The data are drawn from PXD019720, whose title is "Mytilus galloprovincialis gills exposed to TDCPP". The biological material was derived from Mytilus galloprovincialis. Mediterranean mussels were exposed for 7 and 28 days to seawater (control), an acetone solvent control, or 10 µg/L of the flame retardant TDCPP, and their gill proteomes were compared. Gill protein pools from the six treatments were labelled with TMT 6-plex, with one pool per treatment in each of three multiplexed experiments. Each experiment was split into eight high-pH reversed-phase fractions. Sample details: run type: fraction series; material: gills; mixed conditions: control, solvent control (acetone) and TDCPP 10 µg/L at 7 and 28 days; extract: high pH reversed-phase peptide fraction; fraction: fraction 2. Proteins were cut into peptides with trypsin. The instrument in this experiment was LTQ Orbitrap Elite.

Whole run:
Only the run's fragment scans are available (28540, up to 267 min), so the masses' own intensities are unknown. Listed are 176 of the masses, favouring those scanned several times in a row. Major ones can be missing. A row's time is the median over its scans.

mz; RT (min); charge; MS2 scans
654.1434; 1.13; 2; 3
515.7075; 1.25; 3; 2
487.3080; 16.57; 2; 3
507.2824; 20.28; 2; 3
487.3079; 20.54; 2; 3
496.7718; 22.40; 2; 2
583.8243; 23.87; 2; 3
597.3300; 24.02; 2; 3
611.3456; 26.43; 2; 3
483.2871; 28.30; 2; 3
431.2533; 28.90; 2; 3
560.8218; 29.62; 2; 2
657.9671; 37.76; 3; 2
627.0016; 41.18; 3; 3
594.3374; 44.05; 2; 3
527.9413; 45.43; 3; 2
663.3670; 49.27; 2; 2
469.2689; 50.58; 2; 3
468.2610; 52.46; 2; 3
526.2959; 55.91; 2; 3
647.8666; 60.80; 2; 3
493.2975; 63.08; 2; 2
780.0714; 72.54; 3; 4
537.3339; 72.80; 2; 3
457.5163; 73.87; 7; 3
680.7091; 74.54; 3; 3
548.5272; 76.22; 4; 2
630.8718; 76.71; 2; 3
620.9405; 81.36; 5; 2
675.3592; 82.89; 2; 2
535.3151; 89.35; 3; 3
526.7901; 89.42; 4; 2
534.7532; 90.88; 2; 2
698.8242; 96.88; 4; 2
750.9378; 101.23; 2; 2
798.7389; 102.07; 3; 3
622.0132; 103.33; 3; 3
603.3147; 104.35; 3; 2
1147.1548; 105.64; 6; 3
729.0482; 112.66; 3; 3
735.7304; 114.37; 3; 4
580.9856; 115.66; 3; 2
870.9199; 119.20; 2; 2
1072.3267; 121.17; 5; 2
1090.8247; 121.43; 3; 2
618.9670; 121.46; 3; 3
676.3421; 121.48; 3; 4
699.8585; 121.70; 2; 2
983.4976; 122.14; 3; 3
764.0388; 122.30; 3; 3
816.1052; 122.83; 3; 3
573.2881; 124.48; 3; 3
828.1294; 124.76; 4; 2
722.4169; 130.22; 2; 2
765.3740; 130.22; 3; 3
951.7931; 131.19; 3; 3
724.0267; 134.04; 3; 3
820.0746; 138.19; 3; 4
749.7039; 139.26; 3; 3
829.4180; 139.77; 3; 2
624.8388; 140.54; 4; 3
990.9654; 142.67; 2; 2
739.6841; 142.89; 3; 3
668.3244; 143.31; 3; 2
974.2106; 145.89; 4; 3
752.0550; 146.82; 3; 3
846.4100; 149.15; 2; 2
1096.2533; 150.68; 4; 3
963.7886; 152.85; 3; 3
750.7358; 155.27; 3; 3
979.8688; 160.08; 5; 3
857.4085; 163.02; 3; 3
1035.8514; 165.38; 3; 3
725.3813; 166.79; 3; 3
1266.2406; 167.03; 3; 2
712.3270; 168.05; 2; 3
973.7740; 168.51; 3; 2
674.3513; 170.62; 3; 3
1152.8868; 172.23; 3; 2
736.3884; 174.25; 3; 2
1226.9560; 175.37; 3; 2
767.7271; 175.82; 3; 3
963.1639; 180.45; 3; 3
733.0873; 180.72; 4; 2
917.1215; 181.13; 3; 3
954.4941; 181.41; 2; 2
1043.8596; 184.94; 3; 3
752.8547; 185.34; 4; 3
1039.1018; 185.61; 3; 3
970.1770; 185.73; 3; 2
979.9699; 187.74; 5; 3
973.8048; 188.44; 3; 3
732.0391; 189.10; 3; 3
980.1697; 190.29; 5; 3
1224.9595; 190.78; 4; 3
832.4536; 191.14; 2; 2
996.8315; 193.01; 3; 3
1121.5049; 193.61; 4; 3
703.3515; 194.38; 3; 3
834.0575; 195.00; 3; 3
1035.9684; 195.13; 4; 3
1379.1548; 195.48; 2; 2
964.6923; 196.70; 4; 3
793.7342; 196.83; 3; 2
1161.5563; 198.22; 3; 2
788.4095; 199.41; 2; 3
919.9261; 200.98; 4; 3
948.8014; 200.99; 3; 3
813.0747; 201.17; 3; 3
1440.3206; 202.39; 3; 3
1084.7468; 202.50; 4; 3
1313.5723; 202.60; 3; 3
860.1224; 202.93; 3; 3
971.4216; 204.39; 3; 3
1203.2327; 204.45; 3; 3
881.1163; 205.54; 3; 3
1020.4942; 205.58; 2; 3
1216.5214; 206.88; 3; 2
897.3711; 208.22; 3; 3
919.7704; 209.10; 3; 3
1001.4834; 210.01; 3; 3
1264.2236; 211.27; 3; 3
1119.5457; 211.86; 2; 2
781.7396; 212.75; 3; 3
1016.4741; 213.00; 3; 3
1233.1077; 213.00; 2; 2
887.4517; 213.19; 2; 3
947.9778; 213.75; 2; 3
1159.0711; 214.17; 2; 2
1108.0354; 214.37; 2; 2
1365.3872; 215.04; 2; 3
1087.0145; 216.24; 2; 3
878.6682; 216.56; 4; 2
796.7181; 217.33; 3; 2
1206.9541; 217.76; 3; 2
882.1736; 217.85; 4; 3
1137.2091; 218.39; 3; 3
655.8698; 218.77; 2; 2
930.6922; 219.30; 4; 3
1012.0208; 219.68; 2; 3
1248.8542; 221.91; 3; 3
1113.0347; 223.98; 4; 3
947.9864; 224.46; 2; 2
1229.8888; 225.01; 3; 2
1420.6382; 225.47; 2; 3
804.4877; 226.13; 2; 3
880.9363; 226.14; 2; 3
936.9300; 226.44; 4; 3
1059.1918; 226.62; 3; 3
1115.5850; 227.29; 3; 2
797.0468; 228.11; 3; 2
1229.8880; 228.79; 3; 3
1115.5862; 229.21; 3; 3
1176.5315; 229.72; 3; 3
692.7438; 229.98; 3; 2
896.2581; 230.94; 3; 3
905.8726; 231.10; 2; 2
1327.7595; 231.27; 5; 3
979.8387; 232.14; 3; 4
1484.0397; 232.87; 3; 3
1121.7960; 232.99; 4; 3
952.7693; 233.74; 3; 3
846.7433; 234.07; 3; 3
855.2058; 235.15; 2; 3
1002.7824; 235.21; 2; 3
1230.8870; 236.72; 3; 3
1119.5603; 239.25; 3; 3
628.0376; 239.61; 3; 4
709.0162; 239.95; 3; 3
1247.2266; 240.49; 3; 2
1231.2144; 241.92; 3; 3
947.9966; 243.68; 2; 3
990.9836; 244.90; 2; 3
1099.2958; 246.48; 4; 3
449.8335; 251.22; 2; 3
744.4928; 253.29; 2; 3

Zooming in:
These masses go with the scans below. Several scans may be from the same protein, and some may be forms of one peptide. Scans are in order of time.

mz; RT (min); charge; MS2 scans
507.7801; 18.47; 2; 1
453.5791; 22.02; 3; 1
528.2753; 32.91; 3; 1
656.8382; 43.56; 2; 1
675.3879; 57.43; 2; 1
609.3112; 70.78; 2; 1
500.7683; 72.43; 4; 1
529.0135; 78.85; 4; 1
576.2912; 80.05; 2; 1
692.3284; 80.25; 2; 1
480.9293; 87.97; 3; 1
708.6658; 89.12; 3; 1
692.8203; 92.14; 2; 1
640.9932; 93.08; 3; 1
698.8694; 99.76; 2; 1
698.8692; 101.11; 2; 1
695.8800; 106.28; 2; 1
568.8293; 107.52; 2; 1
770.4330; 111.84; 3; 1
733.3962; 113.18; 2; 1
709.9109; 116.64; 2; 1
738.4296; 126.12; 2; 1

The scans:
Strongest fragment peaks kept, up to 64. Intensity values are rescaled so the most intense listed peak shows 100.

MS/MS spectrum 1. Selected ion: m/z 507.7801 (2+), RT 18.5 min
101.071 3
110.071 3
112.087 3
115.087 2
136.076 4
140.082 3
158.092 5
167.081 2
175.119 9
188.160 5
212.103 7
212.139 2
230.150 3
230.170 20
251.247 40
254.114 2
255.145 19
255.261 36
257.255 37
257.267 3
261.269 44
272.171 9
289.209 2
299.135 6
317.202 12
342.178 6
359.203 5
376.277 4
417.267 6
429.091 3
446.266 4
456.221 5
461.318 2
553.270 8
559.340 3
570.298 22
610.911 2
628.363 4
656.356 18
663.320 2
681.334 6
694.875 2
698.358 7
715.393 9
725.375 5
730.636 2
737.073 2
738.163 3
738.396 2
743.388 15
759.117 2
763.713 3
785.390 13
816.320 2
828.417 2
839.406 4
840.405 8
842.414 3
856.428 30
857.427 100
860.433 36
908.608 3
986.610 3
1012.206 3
Matched peaks:
m/z 570.298: y5
m/z 230.170: whole tag
m/z 255.145: y2-NH3
m/z 656.356: b4
m/z 743.388: b5
m/z 317.202: b1
m/z 715.393: a5
m/z 272.171: y2
m/z 175.119: y1
m/z 553.270: y5-NH3
m/z 698.358: y6
m/z 299.135: internal PNS
m/z 417.267: a2
m/z 681.334: y6-NH3
m/z 342.178: y3-NH3
m/z 725.375: b5-H2O
m/z 158.092: y1-NH3
m/z 359.203: y3
m/z 456.221: y4-NH3
m/z 628.363: a4
m/z 112.087: imm R-NH3
m/z 101.071: imm Q
m/z 289.209: a1
Potential peptides:
  [TMT6plex]-SQPNSPR, 0.80

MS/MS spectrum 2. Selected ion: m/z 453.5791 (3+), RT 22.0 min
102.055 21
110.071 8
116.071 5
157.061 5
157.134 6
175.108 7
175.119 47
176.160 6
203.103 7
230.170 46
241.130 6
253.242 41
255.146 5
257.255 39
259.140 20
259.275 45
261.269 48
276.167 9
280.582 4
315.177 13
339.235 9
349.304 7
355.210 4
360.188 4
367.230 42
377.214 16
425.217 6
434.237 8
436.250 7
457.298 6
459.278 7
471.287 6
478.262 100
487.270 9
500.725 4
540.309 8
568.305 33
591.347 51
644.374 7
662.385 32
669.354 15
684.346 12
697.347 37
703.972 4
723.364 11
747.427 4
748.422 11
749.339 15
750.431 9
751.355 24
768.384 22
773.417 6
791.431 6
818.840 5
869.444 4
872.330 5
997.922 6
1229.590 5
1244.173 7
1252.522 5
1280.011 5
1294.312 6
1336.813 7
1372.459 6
Matched peaks:
m/z 478.262: y4
m/z 591.347: y5
m/z 175.119: y1
m/z 230.170: whole tag
m/z 367.230: b1
m/z 697.347: b4
m/z 568.305: b3
m/z 662.385: y6
m/z 751.355: b5-NH3
m/z 768.384: b5
m/z 102.055: imm E
m/z 259.140: y2-NH3
m/z 377.214: y3
m/z 669.354: a4
m/z 276.167: y2
m/z 339.235: a1
m/z 110.071: imm H
m/z 540.309: a3
m/z 203.103: internal TT
m/z 644.374: y6-H2O
m/z 436.250: b2-H2O
m/z 175.108: internal TT-CO
m/z 773.417: y7-H2O
m/z 791.431: y7
m/z 360.188: y3-NH3
Potential peptides:
  [TMT6plex]-HSNEAITTTR, 0.99

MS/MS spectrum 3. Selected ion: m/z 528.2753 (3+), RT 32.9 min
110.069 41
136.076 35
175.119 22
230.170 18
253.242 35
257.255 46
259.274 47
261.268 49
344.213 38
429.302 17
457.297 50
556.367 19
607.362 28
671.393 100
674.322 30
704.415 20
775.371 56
Matched peaks:
m/z 671.393: b4
m/z 775.371: y6
m/z 457.297: b2
m/z 110.069: imm H
m/z 344.213: b1
m/z 674.322: y5
m/z 175.119: y1
m/z 556.367: b3
m/z 230.170: whole tag
m/z 429.302: a2
Potential peptides:
  [TMT6plex]-NIVDHTNEQQR, 0.99

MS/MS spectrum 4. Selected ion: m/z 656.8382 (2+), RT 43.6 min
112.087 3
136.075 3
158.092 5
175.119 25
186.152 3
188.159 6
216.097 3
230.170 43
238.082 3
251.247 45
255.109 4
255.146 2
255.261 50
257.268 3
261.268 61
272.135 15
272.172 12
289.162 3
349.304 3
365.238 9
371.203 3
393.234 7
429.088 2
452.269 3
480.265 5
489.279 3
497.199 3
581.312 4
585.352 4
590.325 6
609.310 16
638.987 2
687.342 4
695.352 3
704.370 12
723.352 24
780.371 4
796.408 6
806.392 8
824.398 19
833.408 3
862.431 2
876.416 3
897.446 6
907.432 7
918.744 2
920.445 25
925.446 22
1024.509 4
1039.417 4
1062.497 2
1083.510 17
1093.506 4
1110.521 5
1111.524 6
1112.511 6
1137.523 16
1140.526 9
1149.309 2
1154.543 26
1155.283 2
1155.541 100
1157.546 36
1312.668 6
Matched peaks:
m/z 230.170: whole tag
m/z 920.445: y8
m/z 175.119: y1
m/z 723.352: b4
m/z 925.446: b6
m/z 824.398: b5
m/z 609.310: b3
m/z 272.135: y2-NH3
m/z 704.370: y6
m/z 365.238: a1
m/z 806.392: b5-H2O
m/z 907.432: b6-H2O
m/z 393.234: b1
m/z 796.408: a5
m/z 1312.668: precursor
m/z 590.325: y5
m/z 897.446: a6
m/z 480.265: b2
m/z 158.092: y1-NH3
m/z 1024.509: b7
m/z 581.312: a3
m/z 687.342: y6-NH3
m/z 112.087: imm R-NH3
m/z 489.279: y4
m/z 136.075: imm Y
m/z 833.408: y7
m/z 695.352: a4
m/z 452.269: a2
m/z 371.203: y3-NH3
m/z 289.162: y2
Potential peptides:
  [TMT6plex]-YSENTTVNR, 0.99

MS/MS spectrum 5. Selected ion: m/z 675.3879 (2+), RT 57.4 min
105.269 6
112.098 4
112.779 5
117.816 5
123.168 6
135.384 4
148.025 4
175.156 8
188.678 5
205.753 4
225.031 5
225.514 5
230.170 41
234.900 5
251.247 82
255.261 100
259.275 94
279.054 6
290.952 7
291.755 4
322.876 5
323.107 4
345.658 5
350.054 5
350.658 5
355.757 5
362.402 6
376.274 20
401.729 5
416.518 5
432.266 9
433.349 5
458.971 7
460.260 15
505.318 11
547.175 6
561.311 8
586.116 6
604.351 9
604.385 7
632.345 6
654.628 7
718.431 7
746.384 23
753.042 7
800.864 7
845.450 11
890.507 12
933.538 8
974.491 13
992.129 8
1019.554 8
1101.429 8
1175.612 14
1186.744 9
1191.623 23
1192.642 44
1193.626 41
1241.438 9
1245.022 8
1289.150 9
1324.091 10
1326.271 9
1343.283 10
Matched peaks:
m/z 230.170: whole tag
m/z 746.384: b5
m/z 376.274: y1
m/z 460.260: b2
m/z 974.491: b7
m/z 890.507: y6
m/z 505.318: y2
m/z 845.450: b6
m/z 604.351: a4
m/z 432.266: a2
m/z 1019.554: y7
m/z 561.311: b3
m/z 604.385: y3
m/z 718.431: y4
m/z 632.345: b4
Potential peptides:
  [TMT6plex]-TETANVEK[TMT6plex], 0.99

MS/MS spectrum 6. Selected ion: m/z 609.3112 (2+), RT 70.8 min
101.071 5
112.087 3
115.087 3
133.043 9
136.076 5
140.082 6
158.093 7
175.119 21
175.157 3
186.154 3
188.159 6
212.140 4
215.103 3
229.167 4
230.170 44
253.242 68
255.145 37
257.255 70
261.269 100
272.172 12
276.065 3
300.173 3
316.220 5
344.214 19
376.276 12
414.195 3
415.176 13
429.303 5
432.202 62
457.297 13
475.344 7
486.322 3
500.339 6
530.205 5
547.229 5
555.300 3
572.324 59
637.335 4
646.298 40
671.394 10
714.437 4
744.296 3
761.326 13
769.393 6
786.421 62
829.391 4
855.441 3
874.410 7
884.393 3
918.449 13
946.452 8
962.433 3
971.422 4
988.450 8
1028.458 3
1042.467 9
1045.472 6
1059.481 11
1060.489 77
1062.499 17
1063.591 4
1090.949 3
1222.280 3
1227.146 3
Matched peaks:
m/z 786.421: b5
m/z 432.202: y3
m/z 572.324: b3
m/z 230.170: whole tag
m/z 646.298: y5
m/z 255.145: y2-NH3
m/z 175.119: y1
m/z 344.214: b1
m/z 761.326: y6
m/z 415.176: y3-NH3
m/z 457.297: b2
m/z 272.172: y2
m/z 671.394: b4
m/z 133.043: imm C(cam)
m/z 946.452: b6
m/z 874.410: y7
m/z 158.093: y1-NH3
m/z 769.393: b5-NH3
m/z 547.229: y4
m/z 316.220: a1
m/z 530.205: y4-NH3
m/z 429.303: a2
m/z 744.296: y6-NH3
m/z 215.103: internal DV
m/z 112.087: imm R-NH3
m/z 555.300: b3-NH3
m/z 276.065: internal DC[Carbamidomethyl]
m/z 414.195: y3-H2O
Potential peptides:
  [TMT6plex]-NLDVDC[Carbamidomethyl]PR, 0.99

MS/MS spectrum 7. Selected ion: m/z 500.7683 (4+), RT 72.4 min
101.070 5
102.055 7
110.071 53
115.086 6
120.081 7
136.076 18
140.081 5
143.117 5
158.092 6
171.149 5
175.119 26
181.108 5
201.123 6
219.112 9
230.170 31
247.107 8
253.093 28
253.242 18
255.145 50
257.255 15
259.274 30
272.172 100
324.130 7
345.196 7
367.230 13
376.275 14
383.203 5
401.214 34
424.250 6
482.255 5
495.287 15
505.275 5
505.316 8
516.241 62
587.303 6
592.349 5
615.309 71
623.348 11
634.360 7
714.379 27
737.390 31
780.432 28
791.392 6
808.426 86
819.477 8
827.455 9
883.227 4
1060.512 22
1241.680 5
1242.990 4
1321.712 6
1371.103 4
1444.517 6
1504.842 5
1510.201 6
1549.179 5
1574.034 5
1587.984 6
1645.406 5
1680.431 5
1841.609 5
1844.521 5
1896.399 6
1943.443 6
Matched peaks:
m/z 272.172: y2
m/z 808.426: b6
m/z 615.309: y5
m/z 516.241: y4
m/z 110.071: imm H
m/z 255.145: y2-NH3
m/z 401.214: y3
m/z 230.170: whole tag
m/z 737.390: b5
m/z 253.093: internal HD
m/z 780.432: a6
m/z 714.379: y6
m/z 175.119: y1
m/z 1060.512: b8
m/z 495.287: b3
m/z 367.230: b1
m/z 623.348: b4
m/z 827.455: y7
m/z 324.130: internal AHD
m/z 102.055: imm E
m/z 158.092: y1-NH3
m/z 424.250: b2
m/z 587.303: b9^2
m/z 791.392: b6-NH3
m/z 383.203: y3-H2O
m/z 101.070: imm Q
Potential peptides:
  [TMT6plex]-HGAQNAHDLLVVDEPR, 0.99

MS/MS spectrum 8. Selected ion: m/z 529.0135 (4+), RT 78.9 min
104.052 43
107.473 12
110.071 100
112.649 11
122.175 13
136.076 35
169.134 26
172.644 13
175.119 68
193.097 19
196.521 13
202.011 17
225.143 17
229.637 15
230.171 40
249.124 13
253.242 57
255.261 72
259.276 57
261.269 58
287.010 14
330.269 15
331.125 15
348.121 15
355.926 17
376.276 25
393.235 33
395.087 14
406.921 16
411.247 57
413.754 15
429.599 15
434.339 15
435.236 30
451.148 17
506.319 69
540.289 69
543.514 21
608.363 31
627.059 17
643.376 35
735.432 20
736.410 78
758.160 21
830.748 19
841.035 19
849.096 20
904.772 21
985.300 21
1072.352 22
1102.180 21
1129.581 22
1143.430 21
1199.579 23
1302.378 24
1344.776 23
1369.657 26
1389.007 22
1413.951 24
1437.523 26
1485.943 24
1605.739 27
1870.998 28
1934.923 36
Matched peaks:
m/z 110.071: imm H
m/z 736.410: y6
m/z 506.319: b2
m/z 540.289: y4
m/z 175.119: y1
m/z 411.247: y3
m/z 104.052: imm M
m/z 230.171: whole tag
m/z 136.076: imm Y
m/z 643.376: b3
m/z 393.235: b1
m/z 331.125: internal TND
Potential peptides:
  [TMT6plex]-YLHTNDADSMPVEHVR, 0.90

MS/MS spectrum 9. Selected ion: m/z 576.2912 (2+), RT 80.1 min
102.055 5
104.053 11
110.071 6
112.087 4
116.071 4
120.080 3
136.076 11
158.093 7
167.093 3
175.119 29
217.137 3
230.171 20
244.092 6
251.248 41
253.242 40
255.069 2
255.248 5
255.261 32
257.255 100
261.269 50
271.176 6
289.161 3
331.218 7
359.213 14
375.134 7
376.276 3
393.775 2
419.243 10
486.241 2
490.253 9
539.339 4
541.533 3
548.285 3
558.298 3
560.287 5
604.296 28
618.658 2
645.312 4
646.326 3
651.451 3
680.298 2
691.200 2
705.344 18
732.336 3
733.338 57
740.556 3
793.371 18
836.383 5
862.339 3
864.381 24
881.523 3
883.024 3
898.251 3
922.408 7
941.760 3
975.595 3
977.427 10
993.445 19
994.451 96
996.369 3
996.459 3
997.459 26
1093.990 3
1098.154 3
Matched peaks:
m/z 733.338: b4
m/z 175.119: y1
m/z 604.296: b3
m/z 864.381: b5
m/z 230.171: whole tag
m/z 705.344: a4
m/z 793.371: y6
m/z 359.213: b1
m/z 104.053: imm M
m/z 419.243: y3
m/z 490.253: b2
m/z 158.093: y1-NH3
m/z 375.134: internal MNE
m/z 331.218: a1
m/z 271.176: y2-NH3
m/z 836.383: a5
m/z 102.055: imm E
m/z 112.087: imm R-NH3
m/z 548.285: y4
Potential peptides:
  [TMT6plex]-EMNEMIR, 0.80

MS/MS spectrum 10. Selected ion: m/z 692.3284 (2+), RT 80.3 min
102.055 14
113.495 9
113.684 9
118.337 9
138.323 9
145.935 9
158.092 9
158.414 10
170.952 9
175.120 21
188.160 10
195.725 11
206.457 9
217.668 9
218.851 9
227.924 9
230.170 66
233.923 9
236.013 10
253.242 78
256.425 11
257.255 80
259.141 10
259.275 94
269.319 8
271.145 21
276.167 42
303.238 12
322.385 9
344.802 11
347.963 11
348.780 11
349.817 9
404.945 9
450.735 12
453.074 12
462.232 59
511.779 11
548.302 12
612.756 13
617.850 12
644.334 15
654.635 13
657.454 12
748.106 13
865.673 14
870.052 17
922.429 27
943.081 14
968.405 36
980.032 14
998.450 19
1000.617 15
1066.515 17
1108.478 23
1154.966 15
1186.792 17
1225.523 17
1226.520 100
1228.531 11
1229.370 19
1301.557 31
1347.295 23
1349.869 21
Matched peaks:
m/z 230.170: whole tag
m/z 462.232: y4
m/z 276.167: y2
m/z 968.405: y9
m/z 922.429: b6
m/z 1108.478: b8
m/z 175.120: y1
m/z 644.334: b4
m/z 102.055: imm E
m/z 259.141: y2-NH3
m/z 158.092: y1-NH3
Potential peptides:
  [TMT6plex]-WNGGYDGETR, 0.80

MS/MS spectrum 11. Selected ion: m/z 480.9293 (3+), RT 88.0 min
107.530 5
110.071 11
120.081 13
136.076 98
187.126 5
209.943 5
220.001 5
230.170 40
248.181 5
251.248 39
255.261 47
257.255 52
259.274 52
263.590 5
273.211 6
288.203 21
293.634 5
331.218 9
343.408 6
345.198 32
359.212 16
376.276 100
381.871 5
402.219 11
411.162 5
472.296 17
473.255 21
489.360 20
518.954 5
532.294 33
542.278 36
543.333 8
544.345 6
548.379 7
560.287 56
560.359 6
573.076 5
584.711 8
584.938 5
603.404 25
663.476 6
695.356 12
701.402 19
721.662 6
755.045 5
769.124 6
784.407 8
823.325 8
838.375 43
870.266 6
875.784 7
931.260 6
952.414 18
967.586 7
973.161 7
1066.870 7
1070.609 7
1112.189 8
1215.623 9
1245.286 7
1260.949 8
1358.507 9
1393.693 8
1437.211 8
Matched peaks:
m/z 376.276: y1
m/z 136.076: imm Y
m/z 560.287: b4
m/z 838.375: b6
m/z 230.170: whole tag
m/z 542.278: b4-H2O
m/z 532.294: a4
m/z 345.198: b1
m/z 603.404: y3
m/z 473.255: b3
m/z 489.360: y2
m/z 701.402: y4-NH3
m/z 952.414: b7
m/z 402.219: b2
Potential peptides:
  [TMT6plex]-N[Deamidated]GASYDNIK[TMT6plex], 0.99

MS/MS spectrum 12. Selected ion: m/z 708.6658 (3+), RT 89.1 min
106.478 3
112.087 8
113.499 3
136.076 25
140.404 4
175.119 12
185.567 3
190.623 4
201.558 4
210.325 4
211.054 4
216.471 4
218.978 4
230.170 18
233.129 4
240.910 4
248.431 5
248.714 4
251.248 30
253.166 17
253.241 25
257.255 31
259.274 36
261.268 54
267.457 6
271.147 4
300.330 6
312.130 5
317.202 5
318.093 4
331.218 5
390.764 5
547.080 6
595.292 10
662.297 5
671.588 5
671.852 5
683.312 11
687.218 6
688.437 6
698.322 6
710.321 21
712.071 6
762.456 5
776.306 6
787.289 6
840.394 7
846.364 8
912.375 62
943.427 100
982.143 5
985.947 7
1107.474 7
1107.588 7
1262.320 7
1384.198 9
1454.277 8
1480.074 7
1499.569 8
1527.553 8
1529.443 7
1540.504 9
Matched peaks:
m/z 943.427: y8
m/z 912.375: b6
m/z 136.076: imm Y
m/z 710.321: b4
m/z 230.170: whole tag
m/z 175.119: y1
m/z 683.312: y6
m/z 595.292: b3
m/z 112.087: imm R-NH3
m/z 846.364: y7
m/z 317.202: b1
m/z 318.093: internal DDS
Potential peptides:
  [TMT6plex]-SYDDSDIRPYSSYGNR, 0.99

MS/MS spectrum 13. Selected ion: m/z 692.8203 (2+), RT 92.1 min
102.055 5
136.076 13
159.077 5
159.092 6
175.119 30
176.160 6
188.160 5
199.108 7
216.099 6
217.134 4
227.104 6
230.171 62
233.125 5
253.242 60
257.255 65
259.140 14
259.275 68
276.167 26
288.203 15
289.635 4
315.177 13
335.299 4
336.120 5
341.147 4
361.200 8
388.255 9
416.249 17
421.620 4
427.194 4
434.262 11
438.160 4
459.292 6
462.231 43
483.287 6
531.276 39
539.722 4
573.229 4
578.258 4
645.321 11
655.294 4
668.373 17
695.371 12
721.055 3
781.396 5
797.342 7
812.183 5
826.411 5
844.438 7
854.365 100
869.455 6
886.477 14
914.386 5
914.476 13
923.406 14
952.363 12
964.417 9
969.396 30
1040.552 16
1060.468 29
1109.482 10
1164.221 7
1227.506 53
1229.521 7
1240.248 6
Matched peaks:
m/z 854.365: y8
m/z 230.171: whole tag
m/z 462.231: y4
m/z 531.276: b2
m/z 175.119: y1
m/z 969.396: y9
m/z 276.167: y2
m/z 416.249: b1
m/z 923.406: b6
m/z 259.140: y2-NH3
m/z 136.076: imm Y
m/z 952.363: y9-NH3
m/z 645.321: b4
m/z 1109.482: b8
m/z 388.255: a1
m/z 797.342: y7
m/z 159.092: imm W
m/z 102.055: imm E
m/z 336.120: internal GYD
Potential peptides:
  [TMT6plex]-WN[Deamidated]GGYDGETR, 0.99

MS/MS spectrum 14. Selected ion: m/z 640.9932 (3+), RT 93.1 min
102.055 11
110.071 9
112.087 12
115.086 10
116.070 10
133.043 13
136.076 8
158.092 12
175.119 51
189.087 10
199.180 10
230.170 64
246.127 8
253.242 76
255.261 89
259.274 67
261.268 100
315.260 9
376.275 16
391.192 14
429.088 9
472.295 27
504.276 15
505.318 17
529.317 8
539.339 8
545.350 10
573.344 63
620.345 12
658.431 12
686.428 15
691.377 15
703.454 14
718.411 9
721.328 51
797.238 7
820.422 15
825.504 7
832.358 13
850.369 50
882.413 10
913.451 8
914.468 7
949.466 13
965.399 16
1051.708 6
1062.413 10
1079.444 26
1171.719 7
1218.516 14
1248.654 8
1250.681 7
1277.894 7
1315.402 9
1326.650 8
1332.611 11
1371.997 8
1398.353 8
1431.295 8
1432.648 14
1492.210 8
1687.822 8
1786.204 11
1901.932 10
Matched peaks:
m/z 230.170: whole tag
m/z 573.344: b3
m/z 175.119: y1
m/z 721.328: y6
m/z 850.369: y7
m/z 472.295: b2
m/z 1079.444: y9
m/z 965.399: y8
m/z 686.428: b4
m/z 504.276: y4
m/z 1432.648: y12-NH3
m/z 391.192: y3
m/z 1218.516: y10-NH3
m/z 133.043: imm C(cam)
m/z 832.358: y7-H2O
m/z 158.092: y1-NH3
m/z 112.087: imm R-NH3
m/z 658.431: a4
m/z 102.055: imm E
m/z 545.350: a3
m/z 1062.413: y9-NH3
m/z 315.260: a1
m/z 825.504: b5-NH3
Potential peptides:
  [TMT6plex]-LETIRNDEGC[Carbamidomethyl]LSER, 0.99

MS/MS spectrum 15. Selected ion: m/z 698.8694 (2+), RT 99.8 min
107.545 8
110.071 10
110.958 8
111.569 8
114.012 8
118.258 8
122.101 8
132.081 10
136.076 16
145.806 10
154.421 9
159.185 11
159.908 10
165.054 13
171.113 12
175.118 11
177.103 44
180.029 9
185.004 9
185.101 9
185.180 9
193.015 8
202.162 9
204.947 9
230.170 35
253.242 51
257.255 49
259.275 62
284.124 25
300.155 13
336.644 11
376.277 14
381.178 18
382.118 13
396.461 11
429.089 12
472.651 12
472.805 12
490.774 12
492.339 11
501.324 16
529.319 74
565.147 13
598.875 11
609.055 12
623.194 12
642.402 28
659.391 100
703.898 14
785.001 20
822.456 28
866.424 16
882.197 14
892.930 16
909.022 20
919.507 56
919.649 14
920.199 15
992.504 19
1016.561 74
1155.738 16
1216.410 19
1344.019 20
Matched peaks:
m/z 659.391: y4
m/z 1016.561: y7
m/z 919.507: y6
m/z 230.170: whole tag
m/z 822.456: y5
m/z 284.124: b3
m/z 381.178: b4
m/z 136.076: imm Y
m/z 376.277: y1
Potential peptides:
  [Acetyl]-SGPPPPYPGEK[TMT6plex], 0.99

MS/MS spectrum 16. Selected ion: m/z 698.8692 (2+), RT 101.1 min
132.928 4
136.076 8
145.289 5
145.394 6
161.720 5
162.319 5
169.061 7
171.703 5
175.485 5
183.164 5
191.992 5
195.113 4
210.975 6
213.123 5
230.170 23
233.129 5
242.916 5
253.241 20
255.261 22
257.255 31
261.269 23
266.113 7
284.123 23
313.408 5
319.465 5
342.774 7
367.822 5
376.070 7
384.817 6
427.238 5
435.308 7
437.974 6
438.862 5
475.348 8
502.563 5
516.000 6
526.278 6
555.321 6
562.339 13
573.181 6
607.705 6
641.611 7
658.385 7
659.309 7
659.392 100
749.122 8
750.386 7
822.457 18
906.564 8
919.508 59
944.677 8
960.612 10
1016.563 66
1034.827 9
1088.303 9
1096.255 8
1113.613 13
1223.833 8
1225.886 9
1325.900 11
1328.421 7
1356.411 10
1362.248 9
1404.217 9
The same precursor as scan 15. The peaks in common include scan 15's b3, y4, y5, y6 and y7.
Matched peaks:
m/z 659.392: y4
m/z 1016.563: y7
m/z 919.508: y6
m/z 230.170: whole tag
m/z 284.123: b3
m/z 822.457: y5
m/z 562.339: y3
m/z 1113.613: y8
m/z 136.076: imm Y
m/z 169.061: b2-H2O
m/z 266.113: b3-H2O
m/z 195.113: internal PP
Potential peptides:
  [Acetyl]-SGPPPPYPGEK[TMT6plex], 0.99

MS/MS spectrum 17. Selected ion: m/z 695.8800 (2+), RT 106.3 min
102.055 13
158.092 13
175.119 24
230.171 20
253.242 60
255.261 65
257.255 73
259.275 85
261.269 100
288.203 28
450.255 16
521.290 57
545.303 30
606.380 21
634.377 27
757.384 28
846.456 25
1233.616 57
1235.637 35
Matched peaks:
m/z 521.290: b3
m/z 545.303: y4
m/z 757.384: y6
m/z 288.203: y2
m/z 634.377: b4
m/z 846.456: b6
m/z 175.119: y1
m/z 606.380: a4
m/z 230.171: whole tag
m/z 450.255: b2
m/z 102.055: imm E
m/z 158.092: y1-NH3
Potential peptides:
  [TMT6plex]-GYAIPDQELR, 0.98

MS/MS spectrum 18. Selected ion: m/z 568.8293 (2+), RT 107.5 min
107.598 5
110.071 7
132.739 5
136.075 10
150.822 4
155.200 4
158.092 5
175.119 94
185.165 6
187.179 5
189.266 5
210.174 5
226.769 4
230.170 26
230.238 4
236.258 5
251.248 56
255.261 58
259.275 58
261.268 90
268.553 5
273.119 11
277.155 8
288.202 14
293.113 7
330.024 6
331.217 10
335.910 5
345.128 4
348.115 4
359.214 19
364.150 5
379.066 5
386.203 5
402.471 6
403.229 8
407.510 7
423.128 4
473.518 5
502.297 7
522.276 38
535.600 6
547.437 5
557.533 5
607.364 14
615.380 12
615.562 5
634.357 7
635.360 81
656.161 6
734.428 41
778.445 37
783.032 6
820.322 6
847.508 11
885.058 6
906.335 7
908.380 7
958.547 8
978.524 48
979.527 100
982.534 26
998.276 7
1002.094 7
Matched peaks:
m/z 175.119: y1
m/z 635.360: b3
m/z 734.428: b4
m/z 522.276: b2
m/z 778.445: y6
m/z 230.170: whole tag
m/z 359.214: b1
m/z 607.364: a3
m/z 615.380: y5
m/z 273.119: y2-NH3
m/z 847.508: b5
m/z 331.217: a1
m/z 136.075: imm Y
m/z 403.229: y3
m/z 502.297: y4
m/z 158.092: y1-NH3
m/z 386.203: y3-NH3
Potential peptides:
  [TMT6plex]-EYLVIDR, 0.99

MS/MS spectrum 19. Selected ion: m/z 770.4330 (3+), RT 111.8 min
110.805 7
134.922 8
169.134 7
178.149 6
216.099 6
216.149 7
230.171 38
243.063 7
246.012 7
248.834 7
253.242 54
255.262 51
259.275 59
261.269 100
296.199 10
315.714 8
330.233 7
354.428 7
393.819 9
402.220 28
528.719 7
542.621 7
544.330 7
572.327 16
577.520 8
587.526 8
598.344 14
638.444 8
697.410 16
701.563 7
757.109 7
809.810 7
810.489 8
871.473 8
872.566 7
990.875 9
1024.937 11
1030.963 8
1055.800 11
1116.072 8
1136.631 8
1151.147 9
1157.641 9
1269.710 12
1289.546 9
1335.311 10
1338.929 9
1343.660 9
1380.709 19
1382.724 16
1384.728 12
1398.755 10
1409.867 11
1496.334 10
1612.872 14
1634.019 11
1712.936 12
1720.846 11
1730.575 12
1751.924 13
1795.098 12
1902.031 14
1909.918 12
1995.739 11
Matched peaks:
m/z 230.171: whole tag
m/z 402.220: b2
m/z 697.410: b5
m/z 598.344: b4
m/z 1612.872: y9
m/z 1269.710: y6
m/z 1398.755: y7
m/z 810.489: b6
Potential peptides:
  [TMT6plex]-GDPVVITEDEEYK[TMT6plex]K[TMT6plex], 0.90

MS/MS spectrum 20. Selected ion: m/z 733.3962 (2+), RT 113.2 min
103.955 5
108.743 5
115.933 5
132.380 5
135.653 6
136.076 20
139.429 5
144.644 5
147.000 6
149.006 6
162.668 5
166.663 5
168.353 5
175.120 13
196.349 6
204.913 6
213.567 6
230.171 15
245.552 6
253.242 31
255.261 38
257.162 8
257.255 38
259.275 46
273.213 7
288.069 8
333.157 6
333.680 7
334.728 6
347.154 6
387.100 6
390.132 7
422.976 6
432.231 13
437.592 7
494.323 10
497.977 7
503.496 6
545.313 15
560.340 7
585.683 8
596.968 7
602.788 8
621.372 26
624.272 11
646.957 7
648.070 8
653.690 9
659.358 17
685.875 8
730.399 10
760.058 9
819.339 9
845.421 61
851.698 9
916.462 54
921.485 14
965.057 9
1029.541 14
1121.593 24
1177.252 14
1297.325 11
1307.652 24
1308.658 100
Matched peaks:
m/z 845.421: b6
m/z 916.462: b7
m/z 621.372: y5
m/z 1121.593: y10
m/z 136.076: imm Y
m/z 659.358: b4
m/z 230.171: whole tag
m/z 545.313: b3
m/z 921.485: y8
m/z 1029.541: b8
m/z 175.120: y1
m/z 432.231: b2
m/z 730.399: b5
m/z 257.162: y2-NH3
Potential peptides:
  [TMT6plex]-DSLNADAIYVR, 0.99

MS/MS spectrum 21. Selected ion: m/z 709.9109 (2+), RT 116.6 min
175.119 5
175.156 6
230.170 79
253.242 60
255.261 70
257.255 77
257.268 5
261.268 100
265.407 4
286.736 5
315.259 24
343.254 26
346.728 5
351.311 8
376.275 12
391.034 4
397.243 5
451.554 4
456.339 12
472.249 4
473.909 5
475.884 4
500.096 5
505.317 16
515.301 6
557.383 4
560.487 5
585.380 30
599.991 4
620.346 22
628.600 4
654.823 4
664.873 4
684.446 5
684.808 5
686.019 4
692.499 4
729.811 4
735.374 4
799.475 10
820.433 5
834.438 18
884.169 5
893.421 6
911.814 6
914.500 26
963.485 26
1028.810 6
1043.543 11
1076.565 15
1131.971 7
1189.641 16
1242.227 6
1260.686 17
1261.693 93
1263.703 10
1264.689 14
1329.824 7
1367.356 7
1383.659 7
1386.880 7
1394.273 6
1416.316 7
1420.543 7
Matched peaks:
m/z 230.170: whole tag
m/z 343.254: b1
m/z 963.485: y6
m/z 914.500: b6
m/z 315.259: a1
m/z 620.346: y3
m/z 505.317: y2
m/z 1076.565: y7
m/z 456.339: b2
m/z 376.275: y1
m/z 1043.543: b7
m/z 799.475: b5
m/z 684.446: b4
m/z 735.374: y4
Potential peptides:
  [TMT6plex]-IIDLDDEK[TMT6plex], 0.95

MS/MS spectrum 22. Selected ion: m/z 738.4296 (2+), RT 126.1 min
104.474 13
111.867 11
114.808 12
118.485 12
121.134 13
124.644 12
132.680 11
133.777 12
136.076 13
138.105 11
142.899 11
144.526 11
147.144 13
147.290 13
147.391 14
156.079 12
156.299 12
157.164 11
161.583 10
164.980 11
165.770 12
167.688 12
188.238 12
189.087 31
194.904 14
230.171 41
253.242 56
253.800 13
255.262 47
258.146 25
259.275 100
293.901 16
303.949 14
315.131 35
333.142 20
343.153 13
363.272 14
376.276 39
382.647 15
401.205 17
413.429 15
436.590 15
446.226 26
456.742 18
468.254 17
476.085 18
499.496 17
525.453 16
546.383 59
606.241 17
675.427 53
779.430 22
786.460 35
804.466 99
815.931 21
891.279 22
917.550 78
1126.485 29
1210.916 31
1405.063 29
Matched peaks:
m/z 804.466: y5
m/z 917.550: y6
m/z 546.383: y3
m/z 675.427: y4
m/z 230.171: whole tag
m/z 376.276: y1
m/z 315.131: b4-H2O
m/z 786.460: y5-H2O
m/z 189.087: b2
m/z 446.226: b5
m/z 258.146: internal SGL
m/z 333.142: b4
Potential peptides:
  STSGLLIEEAVK[TMT6plex], 0.99

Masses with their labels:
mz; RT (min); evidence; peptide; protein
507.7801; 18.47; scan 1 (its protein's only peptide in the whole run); [TMT6plex]-SQPNSPR (uncertain); Uncharacterized protein (A0A8B6GGX9), if the peptide is right (rests on one peptide)
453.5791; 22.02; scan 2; [TMT6plex]-HSNEAITTTR; Cytoplasmic FMR1-interacting protein (A0A8B6F6V8)
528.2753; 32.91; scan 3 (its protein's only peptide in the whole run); [TMT6plex]-NIVDHTNEQQR; Kinesin-like protein (A0A8B6C7C5) (rests on one peptide)
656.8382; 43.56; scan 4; [TMT6plex]-YSENTTVNR; Ubiquinol-cytochrome c reductase core subunit 2 (A0A8B6BL03)
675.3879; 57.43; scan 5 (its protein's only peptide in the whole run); [TMT6plex]-TETANVEK[TMT6plex]; Regulator of nonsense transcripts 1 (A0A8B6E947) (rests on one peptide)
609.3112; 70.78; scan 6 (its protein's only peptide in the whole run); [TMT6plex]-NLDVDC[Carbamidomethyl]PR; glutamine--fructose-6-phosphate transaminase (isomerizing) (A0A8B6EZL0) (rests on one peptide)
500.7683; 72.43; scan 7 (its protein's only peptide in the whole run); [TMT6plex]-HGAQNAHDLLVVDEPR; VWFA domain-containing protein (A0A8B6F364) (rests on one peptide)
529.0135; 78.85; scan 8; [TMT6plex]-YLHTNDADSMPVEHVR; Cytoplasmic FMR1-interacting protein (A0A8B6F6V8)
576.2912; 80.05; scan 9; [TMT6plex]-EMNEMIR (uncertain); Uncharacterized protein (A0A8B6EUQ5), if the peptide is right
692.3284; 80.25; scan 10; [TMT6plex]-WNGGYDGETR (uncertain); Uncharacterized protein (A0A8B6EUQ5), if the peptide is right
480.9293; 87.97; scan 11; [TMT6plex]-N[Deamidated]GASYDNIK[TMT6plex]; Glyceraldehyde-3-phosphate dehydrogenase (A0A8B6DZ81)
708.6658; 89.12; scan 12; [TMT6plex]-SYDDSDIRPYSSYGNR; protein-glutamine gamma-glutamyltransferase (A0A8B6FD26)
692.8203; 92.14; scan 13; [TMT6plex]-WN[Deamidated]GGYDGETR; Uncharacterized protein (A0A8B6EUQ5)
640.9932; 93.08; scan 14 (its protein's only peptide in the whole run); [TMT6plex]-LETIRNDEGC[Carbamidomethyl]LSER; Fibrillin 1 (A0A8B6GUZ8) (rests on one peptide)
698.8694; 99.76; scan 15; [Acetyl]-SGPPPPYPGEK[TMT6plex]; Lipopolysaccharide-induced TNF factor 2-a (W5XU93)
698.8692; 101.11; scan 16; [Acetyl]-SGPPPPYPGEK[TMT6plex]; Lipopolysaccharide-induced TNF factor 2-a (W5XU93)
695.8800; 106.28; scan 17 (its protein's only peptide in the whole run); [TMT6plex]-GYAIPDQELR; Exocyst complex component 7 (A0A8B6D2Y0) (rests on one peptide)
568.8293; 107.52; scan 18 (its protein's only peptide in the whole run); [TMT6plex]-EYLVIDR; Uncharacterized protein (A0A3L5TRE2) (rests on one peptide)
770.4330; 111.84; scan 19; [TMT6plex]-GDPVVITEDEEYK[TMT6plex]K[TMT6plex]; protein-glutamine gamma-glutamyltransferase (A0A8B6FD26)
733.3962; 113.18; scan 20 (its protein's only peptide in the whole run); [TMT6plex]-DSLNADAIYVR; DnaJ homolog subfamily C member 7 (A0A8B6FTQ0) (rests on one peptide)
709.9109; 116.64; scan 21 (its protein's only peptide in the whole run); [TMT6plex]-IIDLDDEK[TMT6plex]; Novel STAND NTPase 3 domain-containing protein (A0A8B6C9N2) (rests on one peptide)
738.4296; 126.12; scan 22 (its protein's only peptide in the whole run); STSGLLIEEAVK[TMT6plex]; Cytokine-like nuclear factor N-PAC (A0A8B6GPA0) (rests on one peptide)

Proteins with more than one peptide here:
- Scans 2 and 8: 2 peptides of Cytoplasmic FMR1-interacting protein (MGAL_10B046681, A0A8B6F6V8). These scans cover residues 366-375 and 1230-1245 of its 1259 residues.
- Scans 12 and 19: 2 peptides of protein-glutamine gamma-glutamyltransferase (MGAL_10B067886, A0A8B6FD26). These scans cover residues 39-54 and 819-832 of its 1000 residues.